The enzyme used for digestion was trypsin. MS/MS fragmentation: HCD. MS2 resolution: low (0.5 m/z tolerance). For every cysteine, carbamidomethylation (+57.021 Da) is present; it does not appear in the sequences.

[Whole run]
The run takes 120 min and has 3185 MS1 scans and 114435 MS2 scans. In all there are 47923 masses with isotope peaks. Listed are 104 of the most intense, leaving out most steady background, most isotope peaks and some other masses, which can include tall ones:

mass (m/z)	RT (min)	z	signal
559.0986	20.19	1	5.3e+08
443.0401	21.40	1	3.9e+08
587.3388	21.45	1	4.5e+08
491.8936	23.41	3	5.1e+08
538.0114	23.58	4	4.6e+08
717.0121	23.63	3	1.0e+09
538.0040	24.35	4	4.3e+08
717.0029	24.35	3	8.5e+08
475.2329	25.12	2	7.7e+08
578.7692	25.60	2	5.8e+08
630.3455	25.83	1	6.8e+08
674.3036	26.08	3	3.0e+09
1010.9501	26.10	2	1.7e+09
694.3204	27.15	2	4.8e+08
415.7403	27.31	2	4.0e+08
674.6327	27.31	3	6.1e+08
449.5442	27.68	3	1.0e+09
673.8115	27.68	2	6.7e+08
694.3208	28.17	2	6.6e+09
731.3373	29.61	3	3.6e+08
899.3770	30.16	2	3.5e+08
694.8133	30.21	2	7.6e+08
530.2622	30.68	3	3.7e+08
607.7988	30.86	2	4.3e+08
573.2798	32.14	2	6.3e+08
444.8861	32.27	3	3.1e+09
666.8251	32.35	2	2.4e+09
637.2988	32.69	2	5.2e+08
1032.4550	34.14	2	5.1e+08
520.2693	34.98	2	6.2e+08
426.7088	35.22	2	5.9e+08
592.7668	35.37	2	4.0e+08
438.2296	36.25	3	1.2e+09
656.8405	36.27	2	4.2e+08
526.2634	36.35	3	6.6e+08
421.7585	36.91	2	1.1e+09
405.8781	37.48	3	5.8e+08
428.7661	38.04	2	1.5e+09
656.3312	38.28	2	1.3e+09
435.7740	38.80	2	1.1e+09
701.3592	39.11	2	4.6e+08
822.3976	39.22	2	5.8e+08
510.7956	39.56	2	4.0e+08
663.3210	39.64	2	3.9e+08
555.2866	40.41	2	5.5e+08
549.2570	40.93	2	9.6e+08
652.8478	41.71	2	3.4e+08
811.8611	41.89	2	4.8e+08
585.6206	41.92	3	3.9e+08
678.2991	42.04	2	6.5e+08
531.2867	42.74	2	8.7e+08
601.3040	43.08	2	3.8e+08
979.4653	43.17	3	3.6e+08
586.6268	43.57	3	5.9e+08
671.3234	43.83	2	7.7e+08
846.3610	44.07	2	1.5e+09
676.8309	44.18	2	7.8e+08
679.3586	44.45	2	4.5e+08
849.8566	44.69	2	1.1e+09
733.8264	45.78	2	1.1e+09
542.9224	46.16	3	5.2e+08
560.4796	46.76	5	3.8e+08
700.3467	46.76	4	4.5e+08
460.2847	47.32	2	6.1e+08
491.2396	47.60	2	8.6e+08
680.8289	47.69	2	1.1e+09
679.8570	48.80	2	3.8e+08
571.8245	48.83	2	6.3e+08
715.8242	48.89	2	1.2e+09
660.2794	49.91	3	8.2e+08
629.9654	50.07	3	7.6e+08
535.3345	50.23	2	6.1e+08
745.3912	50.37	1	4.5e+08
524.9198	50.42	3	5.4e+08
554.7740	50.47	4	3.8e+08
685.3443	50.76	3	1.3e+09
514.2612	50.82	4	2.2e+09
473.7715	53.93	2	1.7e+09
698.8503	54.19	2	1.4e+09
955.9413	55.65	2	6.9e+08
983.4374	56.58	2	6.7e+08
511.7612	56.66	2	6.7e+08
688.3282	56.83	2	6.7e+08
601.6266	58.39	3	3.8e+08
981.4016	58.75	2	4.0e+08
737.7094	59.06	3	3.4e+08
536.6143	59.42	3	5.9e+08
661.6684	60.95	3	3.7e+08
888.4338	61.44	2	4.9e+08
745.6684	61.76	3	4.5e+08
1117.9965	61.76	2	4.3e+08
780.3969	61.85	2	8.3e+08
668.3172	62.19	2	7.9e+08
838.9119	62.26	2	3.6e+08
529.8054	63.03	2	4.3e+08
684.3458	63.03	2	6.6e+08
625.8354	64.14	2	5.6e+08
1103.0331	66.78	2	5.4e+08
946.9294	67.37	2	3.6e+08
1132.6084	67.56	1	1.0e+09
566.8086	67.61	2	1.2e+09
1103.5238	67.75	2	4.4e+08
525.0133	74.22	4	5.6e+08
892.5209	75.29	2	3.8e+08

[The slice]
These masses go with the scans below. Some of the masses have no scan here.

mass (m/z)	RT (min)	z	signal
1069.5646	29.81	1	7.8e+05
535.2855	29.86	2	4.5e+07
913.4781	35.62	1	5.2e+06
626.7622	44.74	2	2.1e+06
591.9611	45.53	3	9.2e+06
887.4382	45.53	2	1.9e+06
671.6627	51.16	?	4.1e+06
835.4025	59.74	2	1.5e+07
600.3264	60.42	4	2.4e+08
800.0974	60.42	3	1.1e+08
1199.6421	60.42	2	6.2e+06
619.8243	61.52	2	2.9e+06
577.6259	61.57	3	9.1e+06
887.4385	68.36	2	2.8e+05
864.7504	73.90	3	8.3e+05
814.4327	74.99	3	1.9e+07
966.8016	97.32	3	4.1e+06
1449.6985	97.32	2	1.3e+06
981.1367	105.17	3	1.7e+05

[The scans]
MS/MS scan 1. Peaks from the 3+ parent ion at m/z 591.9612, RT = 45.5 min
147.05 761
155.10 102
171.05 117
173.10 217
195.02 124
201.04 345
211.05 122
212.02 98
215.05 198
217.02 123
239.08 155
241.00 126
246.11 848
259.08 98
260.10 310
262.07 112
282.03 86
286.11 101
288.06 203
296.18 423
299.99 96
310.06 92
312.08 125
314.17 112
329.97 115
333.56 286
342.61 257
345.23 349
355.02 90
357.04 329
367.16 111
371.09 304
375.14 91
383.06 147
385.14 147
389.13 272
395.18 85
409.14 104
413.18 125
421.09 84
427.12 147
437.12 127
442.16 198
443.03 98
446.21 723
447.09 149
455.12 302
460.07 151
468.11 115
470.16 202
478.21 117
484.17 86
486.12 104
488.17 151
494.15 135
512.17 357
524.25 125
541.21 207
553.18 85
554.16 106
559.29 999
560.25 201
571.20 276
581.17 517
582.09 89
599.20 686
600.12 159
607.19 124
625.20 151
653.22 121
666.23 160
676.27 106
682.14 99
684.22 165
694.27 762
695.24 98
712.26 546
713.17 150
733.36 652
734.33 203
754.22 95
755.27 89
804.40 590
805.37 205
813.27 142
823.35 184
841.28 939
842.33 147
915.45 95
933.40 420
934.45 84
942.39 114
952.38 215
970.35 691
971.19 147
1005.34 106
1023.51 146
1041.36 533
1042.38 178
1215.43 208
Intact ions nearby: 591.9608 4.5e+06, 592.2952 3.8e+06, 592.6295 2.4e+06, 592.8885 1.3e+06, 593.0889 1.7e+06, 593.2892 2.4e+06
Assignment: none found

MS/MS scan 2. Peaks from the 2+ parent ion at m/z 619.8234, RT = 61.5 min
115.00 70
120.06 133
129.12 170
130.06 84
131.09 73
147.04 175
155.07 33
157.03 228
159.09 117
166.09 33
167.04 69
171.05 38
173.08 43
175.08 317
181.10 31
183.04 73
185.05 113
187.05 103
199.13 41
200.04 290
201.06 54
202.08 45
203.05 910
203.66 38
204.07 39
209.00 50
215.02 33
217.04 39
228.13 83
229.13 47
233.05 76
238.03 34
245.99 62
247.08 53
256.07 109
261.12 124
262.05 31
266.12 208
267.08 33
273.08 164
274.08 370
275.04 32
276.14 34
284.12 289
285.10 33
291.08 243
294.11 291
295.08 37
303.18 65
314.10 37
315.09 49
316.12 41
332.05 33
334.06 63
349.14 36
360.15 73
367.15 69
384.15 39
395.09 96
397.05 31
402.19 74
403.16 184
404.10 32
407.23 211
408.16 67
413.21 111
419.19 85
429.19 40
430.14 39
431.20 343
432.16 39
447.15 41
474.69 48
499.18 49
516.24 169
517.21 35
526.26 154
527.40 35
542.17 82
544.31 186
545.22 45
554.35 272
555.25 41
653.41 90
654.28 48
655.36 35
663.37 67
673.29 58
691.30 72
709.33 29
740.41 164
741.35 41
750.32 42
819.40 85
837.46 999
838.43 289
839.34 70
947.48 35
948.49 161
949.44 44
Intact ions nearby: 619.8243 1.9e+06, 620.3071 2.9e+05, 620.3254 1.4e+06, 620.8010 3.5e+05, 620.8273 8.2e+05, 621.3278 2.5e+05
Assignment: SDAQPSVFLFK (confidence 99%)
Fragment matches: {"837.46": "y7", "203.05": "b2", "274.08": "b3", "175.08": "a2", "294.11": "y2", "838.43": "y7 13C", "554.35": "y4", "407.23": "y3", "147.04": "y1", "129.12": "y1-H2O", "740.41": "y6", "948.49": "y8-NH3", "120.06": "imm F", "185.05": "b2-H2O", "256.07": "b3-H2O", "653.41": "y5", "419.19": "y7++", "819.40": "y7-H2O", "402.19": "b4", "408.16": "y3 13C", "245.99": "a3", "499.18": "b5", "654.28": "y5 13C", "949.44": "y8-NH3 13C", "555.25": "y4 13C", "741.35": "y6 13C", "384.15": "b4-H2O", "947.48": "y8-H2O", "276.14": "y2-H2O"}

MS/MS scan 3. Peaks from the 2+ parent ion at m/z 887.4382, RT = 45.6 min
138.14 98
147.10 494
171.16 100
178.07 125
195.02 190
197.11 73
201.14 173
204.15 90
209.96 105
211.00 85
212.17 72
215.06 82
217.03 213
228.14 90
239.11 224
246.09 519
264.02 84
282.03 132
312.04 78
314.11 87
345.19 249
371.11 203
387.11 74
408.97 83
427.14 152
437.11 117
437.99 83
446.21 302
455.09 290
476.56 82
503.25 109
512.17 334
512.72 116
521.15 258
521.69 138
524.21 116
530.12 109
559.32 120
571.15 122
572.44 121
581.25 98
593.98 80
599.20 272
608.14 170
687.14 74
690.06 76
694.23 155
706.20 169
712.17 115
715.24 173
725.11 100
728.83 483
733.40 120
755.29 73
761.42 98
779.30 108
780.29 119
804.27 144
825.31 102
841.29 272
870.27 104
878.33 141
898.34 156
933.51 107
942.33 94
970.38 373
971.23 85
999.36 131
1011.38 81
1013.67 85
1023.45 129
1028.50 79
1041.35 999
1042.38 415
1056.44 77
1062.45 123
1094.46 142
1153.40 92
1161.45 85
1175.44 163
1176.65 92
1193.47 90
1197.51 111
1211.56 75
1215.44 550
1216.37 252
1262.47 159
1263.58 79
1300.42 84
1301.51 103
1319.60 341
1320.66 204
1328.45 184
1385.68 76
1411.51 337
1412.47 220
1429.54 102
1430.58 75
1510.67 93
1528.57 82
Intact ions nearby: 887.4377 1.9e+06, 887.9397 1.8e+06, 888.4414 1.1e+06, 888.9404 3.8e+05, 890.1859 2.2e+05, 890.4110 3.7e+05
Assignment: not identified

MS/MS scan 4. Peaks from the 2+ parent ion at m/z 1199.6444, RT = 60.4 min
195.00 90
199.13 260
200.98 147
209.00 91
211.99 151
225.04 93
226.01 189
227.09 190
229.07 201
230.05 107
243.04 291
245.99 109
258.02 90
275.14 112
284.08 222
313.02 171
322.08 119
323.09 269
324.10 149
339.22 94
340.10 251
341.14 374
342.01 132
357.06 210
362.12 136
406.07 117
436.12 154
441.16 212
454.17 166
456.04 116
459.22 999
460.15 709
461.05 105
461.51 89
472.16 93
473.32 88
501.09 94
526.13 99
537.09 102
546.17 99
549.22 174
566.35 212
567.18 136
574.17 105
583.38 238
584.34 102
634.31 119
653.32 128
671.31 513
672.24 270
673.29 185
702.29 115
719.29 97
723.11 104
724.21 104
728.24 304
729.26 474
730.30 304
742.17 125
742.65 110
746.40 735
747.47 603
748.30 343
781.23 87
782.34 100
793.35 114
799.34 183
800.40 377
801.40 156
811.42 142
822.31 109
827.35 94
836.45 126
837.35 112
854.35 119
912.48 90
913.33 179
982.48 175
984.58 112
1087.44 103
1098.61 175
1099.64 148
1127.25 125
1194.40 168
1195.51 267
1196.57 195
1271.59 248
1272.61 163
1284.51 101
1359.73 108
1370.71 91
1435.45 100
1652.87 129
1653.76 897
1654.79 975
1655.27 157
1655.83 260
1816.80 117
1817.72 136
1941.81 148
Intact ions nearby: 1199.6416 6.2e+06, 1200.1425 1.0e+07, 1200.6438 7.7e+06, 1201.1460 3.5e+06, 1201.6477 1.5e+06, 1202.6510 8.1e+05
Assignment: LLNNKYPDAVATWLKPDPSQK (confidence 99%)
Fragment matches: {"459.22": "y4", "746.40": "b6", "671.31": "y6", "800.40": "b14++", "341.14": "b3", "728.24": "b6-H2O", "672.24": "y6 13C", "323.09": "b3-H2O", "199.13": "a2", "583.38": "b5", "566.35": "b5-NH3", "227.09": "b2", "799.34": "y7", "1098.61": "y9", "1099.64": "y9 13C", "362.12": "y3", "1652.87": "y15", "653.32": "y6-H2O", "275.14": "y2", "574.17": "y5", "584.34": "b5 13C", "782.34": "y7-NH3", "912.48": "y8"}

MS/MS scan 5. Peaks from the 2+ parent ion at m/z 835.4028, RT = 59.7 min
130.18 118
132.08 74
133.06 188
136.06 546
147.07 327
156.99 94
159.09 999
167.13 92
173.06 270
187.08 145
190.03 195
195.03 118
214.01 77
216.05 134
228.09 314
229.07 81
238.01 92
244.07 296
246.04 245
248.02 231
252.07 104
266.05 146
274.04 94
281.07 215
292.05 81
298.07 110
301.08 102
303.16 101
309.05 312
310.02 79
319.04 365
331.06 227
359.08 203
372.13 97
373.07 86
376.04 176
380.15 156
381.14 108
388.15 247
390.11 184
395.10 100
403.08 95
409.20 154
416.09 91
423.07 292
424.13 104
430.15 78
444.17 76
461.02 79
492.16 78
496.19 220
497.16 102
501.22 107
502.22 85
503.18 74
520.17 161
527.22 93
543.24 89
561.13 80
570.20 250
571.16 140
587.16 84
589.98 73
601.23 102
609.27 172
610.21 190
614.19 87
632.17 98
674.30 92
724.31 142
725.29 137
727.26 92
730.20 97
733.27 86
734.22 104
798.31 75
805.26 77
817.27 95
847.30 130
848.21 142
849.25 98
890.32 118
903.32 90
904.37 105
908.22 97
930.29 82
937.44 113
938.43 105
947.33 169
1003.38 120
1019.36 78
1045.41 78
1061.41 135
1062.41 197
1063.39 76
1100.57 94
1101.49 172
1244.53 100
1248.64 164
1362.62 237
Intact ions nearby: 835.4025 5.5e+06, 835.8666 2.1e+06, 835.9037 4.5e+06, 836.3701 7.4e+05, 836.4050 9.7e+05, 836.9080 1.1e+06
Assignment: [+43.0058]-AGHNFYNVDLSYVK (confidence 75%)
Fragment matches: {"136.06": "imm Y", "147.07": "y1", "228.09": "y2-H2O", "309.05": "b3", "423.07": "b4", "570.20": "b5", "246.04": "y2", "496.19": "y4", "281.07": "a3", "609.27": "y5", "409.20": "y3", "724.31": "y6", "1061.41": "b9", "847.30": "b7", "937.44": "y8", "424.13": "b4 13C", "395.10": "a4", "1100.57": "y9", "733.27": "b6", "805.26": "y7-H2O"}

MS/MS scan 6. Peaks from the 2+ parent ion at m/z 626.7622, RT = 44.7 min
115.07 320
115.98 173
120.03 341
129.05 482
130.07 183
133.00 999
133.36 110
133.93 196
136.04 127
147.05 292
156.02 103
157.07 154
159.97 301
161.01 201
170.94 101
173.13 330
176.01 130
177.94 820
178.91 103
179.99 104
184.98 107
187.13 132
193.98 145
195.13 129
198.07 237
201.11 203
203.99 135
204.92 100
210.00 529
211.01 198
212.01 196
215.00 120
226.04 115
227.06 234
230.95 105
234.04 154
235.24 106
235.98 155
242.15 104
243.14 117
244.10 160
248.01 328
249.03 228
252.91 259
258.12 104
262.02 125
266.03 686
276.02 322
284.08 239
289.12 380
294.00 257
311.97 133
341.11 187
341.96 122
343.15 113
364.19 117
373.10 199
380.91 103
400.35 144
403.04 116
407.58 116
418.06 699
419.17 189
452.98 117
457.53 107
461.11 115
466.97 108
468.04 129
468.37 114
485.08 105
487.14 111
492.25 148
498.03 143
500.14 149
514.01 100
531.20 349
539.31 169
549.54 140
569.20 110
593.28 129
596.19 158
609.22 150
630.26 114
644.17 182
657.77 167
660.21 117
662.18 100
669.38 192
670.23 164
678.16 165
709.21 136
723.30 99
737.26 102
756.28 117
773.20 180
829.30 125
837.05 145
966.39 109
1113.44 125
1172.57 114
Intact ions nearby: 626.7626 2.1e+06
Assignment: CQEILEVDCS (confidence 99%)
Fragment matches: {"133.00": "a1", "418.06": "b3", "266.03": "y2", "289.12": "b2", "531.20": "b4", "419.17": "b3 13C", "644.17": "b5", "773.20": "b6", "609.22": "y5", "756.28": "b6-NH3", "380.91": "y3"}

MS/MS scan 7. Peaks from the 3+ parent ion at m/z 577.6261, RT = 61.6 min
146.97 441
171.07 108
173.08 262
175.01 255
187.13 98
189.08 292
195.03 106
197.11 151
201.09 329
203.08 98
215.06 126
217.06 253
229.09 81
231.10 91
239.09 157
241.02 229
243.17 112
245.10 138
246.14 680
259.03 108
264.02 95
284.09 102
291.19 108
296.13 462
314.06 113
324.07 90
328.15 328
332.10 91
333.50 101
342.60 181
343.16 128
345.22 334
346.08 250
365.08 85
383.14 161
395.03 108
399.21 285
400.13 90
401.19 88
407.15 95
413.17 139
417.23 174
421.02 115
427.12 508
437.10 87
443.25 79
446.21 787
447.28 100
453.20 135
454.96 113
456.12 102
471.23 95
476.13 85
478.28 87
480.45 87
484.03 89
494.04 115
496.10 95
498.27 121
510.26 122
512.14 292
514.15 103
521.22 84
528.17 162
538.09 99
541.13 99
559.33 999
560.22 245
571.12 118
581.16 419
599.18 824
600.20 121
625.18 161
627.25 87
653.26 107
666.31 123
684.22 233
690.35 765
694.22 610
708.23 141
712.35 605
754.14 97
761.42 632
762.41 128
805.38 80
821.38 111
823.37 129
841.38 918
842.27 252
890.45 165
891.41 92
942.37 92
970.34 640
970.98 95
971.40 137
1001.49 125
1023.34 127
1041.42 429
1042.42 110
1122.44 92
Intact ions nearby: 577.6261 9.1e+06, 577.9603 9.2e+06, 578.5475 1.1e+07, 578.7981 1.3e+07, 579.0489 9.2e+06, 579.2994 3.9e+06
Assignment: SETHGSLEEAMLTVVK (confidence 99%)
Fragment matches: {"559.33": "y5", "841.38": "b8", "599.18": "b6", "446.21": "y4", "690.35": "y6", "246.14": "y2", "970.34": "b9", "761.42": "y7", "694.22": "b13++ or b7-H2O", "712.35": "b7", "146.97": "y1", "1041.42": "b10", "581.16": "b6-H2O", "345.22": "y3", "328.15": "y3-NH3", "189.08": "a2", "512.14": "b5", "217.06": "b2", "842.27": "b8 13C", "560.22": "y5 13C", "890.45": "y8", "762.41": "y7 13C", "510.26": "y9++", "600.20": "b6 13C", "1042.42": "b10 13C", "447.28": "y4 13C", "891.41": "y8 13C", "521.22": "b10++", "229.09": "y2-NH3"}

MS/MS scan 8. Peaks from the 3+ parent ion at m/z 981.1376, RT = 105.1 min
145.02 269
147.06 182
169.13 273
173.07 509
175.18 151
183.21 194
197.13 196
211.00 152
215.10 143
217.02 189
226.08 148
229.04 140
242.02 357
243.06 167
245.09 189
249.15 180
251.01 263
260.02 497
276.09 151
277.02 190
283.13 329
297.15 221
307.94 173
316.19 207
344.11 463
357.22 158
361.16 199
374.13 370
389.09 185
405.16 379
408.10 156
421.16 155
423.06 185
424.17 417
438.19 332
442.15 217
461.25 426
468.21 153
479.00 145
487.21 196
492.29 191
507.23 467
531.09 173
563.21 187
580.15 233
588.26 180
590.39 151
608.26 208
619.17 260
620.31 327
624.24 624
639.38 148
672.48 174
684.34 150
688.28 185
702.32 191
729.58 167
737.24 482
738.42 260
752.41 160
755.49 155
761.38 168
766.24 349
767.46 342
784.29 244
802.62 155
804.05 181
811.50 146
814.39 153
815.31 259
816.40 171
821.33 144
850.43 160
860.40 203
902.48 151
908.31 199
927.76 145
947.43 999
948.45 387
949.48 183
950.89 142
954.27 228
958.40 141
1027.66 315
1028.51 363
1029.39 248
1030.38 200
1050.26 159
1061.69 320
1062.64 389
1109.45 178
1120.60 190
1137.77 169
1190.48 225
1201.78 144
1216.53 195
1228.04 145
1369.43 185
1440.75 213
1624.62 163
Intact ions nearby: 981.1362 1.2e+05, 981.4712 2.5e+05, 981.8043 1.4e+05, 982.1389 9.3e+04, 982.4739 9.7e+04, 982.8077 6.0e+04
Assignment: [+43.0058]-ESYPVFYLFQDGDFENPILYSGAVK (confidence 90%)
Fragment matches: {"947.43": "y9", "624.24": "y6", "173.07": "b1", "260.02": "b2", "737.24": "y7", "461.25": "y5", "948.45": "y9 13C", "405.16": "b3-H2O", "374.13": "y4", "242.02": "b2-H2O", "766.24": "b6", "1061.69": "y10", "145.02": "a1", "738.42": "y7 13C", "619.17": "b5", "1190.48": "y11", "423.06": "b3", "147.06": "y1", "1624.62": "y15", "850.43": "y8", "755.49": "y14++", "950.89": "y17++", "229.04": "y2-NH3"}

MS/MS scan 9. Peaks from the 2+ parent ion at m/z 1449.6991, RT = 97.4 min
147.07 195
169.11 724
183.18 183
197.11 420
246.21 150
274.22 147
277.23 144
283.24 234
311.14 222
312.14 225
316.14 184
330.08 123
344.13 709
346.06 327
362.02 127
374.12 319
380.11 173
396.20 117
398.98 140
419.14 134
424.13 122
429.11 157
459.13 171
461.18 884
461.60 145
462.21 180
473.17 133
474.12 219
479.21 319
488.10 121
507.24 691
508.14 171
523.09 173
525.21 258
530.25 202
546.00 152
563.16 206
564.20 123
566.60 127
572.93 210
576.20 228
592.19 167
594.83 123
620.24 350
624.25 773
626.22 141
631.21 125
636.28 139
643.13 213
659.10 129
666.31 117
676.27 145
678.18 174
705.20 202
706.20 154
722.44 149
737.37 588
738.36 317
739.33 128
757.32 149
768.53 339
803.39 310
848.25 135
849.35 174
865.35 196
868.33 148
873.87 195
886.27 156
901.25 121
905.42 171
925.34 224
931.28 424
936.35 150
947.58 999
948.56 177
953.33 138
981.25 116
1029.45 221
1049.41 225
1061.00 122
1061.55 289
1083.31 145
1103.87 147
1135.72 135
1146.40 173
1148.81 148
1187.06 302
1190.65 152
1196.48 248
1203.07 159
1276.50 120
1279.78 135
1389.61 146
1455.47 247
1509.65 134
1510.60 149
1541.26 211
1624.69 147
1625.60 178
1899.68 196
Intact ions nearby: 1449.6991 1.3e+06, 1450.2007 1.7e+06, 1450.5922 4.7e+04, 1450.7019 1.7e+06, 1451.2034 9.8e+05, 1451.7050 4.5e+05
Relative to scan 8, this peptide measures about 43.01 Da lighter. Recurring here: that scan's y4, y5, y6, y7, y9, y10, y11 and y15. Shifted by that mass: scan 8's b3 to 380.11, b5 to 576.20.
Assignment: ESYPVFYLFQDGDFENPILYSGAVK (confidence 99%)
Fragment matches: {"947.58": "y9", "461.18": "y5", "624.25": "y6", "737.37": "y7", "374.12": "y4", "738.36": "y7 13C", "1061.55": "y10", "576.20": "b5", "705.20": "b6-H2O", "147.07": "y1", "1625.60": "y15 13C", "948.56": "y9 13C", "380.11": "b3", "1146.40": "b9", "459.13": "b4-H2O", "886.27": "b7", "1190.65": "y11", "246.21": "y2", "1510.60": "y14 13C", "868.33": "b7-H2O", "1624.69": "y15", "1389.61": "b11", "1509.65": "y14", "362.02": "b3-H2O"}

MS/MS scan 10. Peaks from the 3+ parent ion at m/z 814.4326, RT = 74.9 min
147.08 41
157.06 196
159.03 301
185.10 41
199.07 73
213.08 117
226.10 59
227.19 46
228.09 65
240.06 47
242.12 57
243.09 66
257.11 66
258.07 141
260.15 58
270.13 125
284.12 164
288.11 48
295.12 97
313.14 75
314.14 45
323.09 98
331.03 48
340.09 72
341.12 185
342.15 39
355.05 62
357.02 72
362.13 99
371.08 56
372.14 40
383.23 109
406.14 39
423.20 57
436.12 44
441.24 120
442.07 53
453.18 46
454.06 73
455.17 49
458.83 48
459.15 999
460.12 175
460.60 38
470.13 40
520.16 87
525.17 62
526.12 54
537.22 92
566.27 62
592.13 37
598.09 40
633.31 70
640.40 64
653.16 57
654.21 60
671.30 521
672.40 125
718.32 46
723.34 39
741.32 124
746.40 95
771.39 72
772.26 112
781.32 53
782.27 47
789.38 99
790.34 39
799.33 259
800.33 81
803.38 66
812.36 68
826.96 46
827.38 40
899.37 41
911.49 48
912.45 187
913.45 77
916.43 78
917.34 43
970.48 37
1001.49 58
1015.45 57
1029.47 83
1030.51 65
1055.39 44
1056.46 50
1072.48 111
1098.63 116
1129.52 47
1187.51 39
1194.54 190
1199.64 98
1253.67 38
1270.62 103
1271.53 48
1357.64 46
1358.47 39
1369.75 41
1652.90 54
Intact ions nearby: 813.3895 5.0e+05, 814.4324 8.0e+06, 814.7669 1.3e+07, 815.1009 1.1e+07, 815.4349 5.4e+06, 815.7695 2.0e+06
Against scan 4, this peptide measures about 43.00 Da heavier. Recurring here: that scan's y3, y4, y6, y7, y8, y9 and y15. Shifted by that mass: that scan's b2 to 270.13, b6 to 789.38.
Assignment: [+43.0058]-LLNNKYPDAVATWLKPDPSQK (confidence 85%)
Fragment matches: {"459.15": "y4", "671.30": "y6", "159.03": "imm W", "799.33": "y7", "157.06": "b1", "912.45": "y8", "460.12": "y4 13C", "258.07": "y2-NH3", "270.13": "b2", "441.24": "y4-H2O", "1098.63": "y9", "772.26": "b6-NH3", "1072.48": "b9", "1270.62": "y11", "789.38": "b6", "362.13": "y3", "1199.64": "y10", "537.22": "b9++", "1029.47": "y18++", "800.33": "y7 13C", "913.45": "y8 13C", "771.39": "b6-H2O", "257.11": "y2-H2O", "654.21": "y6-NH3", "1001.49": "b8", "242.12": "a2", "1652.90": "y15", "781.32": "y7-H2O", "1271.53": "y11 13C", "826.96": "y15++", "1369.75": "y12", "147.08": "y1", "790.34": "b6 13C"}

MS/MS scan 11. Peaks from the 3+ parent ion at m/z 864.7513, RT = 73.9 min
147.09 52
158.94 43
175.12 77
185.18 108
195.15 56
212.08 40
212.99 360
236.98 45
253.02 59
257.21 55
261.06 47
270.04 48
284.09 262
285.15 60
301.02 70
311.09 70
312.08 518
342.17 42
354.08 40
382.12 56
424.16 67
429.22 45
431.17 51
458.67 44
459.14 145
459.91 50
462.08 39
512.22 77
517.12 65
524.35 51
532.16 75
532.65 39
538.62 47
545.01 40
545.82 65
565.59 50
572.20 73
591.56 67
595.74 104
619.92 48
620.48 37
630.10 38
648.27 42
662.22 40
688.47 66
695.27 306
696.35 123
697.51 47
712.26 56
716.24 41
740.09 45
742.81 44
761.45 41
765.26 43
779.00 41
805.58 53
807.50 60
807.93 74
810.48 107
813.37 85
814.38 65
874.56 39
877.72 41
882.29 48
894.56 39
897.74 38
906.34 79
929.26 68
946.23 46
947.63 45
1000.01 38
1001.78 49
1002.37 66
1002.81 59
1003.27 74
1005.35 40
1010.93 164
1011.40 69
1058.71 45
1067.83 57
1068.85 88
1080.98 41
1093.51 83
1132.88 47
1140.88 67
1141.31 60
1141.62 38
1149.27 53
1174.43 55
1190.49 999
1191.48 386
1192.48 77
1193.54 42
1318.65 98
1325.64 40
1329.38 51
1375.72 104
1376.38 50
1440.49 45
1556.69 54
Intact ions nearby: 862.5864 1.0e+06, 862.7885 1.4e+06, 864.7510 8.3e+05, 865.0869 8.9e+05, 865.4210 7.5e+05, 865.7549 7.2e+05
Assignment: [+27.9949]-SPVFLYEDHTGKPGPEDYPLFR (confidence 90%)
Fragment matches: {"1190.49": "y10", "312.08": "b3", "1191.48": "y10 13C", "212.99": "b2", "695.27": "y5", "284.09": "a3", "1010.93": "y17++", "459.14": "b4", "696.35": "y5 13C", "810.48": "y6", "595.74": "y10++", "1375.72": "y12", "1318.65": "y11", "1093.51": "y9", "175.12": "y1", "532.16": "y4", "572.20": "b5", "688.47": "y12++", "807.50": "y14++", "1556.69": "b14"}

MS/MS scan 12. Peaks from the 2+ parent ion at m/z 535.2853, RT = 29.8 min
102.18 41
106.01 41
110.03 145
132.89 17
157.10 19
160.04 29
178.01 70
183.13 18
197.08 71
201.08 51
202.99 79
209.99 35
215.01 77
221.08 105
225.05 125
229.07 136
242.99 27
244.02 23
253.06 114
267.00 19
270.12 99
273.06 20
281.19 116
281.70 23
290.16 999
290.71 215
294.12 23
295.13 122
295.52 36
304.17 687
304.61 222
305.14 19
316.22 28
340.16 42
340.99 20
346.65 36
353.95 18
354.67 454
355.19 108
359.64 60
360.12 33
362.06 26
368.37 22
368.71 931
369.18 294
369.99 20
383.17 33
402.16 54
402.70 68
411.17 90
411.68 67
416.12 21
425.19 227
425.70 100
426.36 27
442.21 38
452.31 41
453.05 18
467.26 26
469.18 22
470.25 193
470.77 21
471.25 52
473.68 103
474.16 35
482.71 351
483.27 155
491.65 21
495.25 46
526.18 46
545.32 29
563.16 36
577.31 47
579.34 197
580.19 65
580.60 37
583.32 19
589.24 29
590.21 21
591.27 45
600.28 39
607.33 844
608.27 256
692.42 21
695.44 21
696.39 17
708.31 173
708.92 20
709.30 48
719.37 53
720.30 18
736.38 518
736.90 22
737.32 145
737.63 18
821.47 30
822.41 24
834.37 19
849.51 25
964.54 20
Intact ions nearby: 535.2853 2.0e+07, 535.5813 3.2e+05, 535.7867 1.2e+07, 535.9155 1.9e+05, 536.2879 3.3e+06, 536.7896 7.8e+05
Assignment: IRISHELDS (confidence 99%)
Fragment matches: {"368.71": "b6++", "607.33": "b5", "304.17": "b5++", "736.38": "b6", "482.71": "b8++", "608.27": "b5 13C", "425.19": "b7++", "579.34": "a5", "470.25": "b4", "708.31": "a6", "110.03": "imm H", "253.06": "b2-NH3", "355.19": "a3", "221.08": "y2", "270.12": "b2", "202.99": "y2-H2O", "719.37": "b6-NH3", "106.01": "y1", "452.31": "b4-H2O", "600.28": "y5", "383.17": "b3", "589.24": "b5-H2O", "316.22": "y3-H2O", "849.51": "b7", "964.54": "b8", "720.30": "b6-NH3 13C"}

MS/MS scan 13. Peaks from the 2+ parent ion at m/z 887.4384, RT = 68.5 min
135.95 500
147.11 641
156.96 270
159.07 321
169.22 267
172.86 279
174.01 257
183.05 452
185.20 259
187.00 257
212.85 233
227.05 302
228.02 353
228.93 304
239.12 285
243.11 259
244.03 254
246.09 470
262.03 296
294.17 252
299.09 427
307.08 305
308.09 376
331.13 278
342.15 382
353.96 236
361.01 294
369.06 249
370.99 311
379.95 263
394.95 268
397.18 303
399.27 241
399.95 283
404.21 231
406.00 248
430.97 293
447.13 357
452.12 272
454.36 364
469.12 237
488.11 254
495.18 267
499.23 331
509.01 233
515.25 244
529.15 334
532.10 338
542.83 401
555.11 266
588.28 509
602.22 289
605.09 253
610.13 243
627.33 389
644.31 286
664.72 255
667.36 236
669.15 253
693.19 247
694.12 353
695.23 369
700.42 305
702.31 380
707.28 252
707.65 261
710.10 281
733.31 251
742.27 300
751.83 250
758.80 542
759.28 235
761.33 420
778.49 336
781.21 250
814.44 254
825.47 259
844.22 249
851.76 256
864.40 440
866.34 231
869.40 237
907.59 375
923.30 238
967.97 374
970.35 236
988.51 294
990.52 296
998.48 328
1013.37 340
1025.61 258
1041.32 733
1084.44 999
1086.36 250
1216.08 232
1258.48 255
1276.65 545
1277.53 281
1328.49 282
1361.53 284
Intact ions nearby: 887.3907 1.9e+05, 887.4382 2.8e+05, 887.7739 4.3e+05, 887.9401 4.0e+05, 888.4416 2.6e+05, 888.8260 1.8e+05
Relative to scan 7, the neutral mass is about 43.01 Da heavier. Recurring here: scan 7's y1, y2 and y7. Shifted by that mass, divided by the ion's charge: scan 7's b5 to 555.11, b9 to 1013.37, b10 to 1084.44, b10++ to 542.83.
Assignment: [+43.0058]-SETHGSLEEAMLTVVK (confidence 70%)
Fragment matches: {"1084.44": "b10", "147.11": "y1", "1276.65": "y12", "246.09": "y2", "761.33": "y7", "542.83": "b10++", "1013.37": "b9", "361.01": "b3", "1328.49": "b12", "1277.53": "y12 13C", "555.11": "b5", "866.34": "b8-H2O"}

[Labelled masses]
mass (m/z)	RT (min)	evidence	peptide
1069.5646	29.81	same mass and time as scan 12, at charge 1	IRISHELDS
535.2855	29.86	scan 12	IRISHELDS
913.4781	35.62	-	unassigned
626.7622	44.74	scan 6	CQEILEVDCS
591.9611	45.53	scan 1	unassigned
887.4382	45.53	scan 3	unassigned
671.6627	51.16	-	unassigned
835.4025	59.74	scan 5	[+43.0058]-AGHNFYNVDLSYVK (uncertain)
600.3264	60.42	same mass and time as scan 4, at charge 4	LLNNKYPDAVATWLKPDPSQK
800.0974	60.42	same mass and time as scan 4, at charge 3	LLNNKYPDAVATWLKPDPSQK
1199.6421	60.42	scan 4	LLNNKYPDAVATWLKPDPSQK
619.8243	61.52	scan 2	SDAQPSVFLFK
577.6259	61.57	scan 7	SETHGSLEEAMLTVVK
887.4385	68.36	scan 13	[+43.0058]-SETHGSLEEAMLTVVK (uncertain)
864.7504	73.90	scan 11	[+27.9949]-SPVFLYEDHTGKPGPEDYPLFR
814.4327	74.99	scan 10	[+43.0058]-LLNNKYPDAVATWLKPDPSQK
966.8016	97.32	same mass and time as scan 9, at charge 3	ESYPVFYLFQDGDFENPILYSGAVK
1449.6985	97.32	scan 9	ESYPVFYLFQDGDFENPILYSGAVK
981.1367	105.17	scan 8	[+43.0058]-ESYPVFYLFQDGDFENPILYSGAVK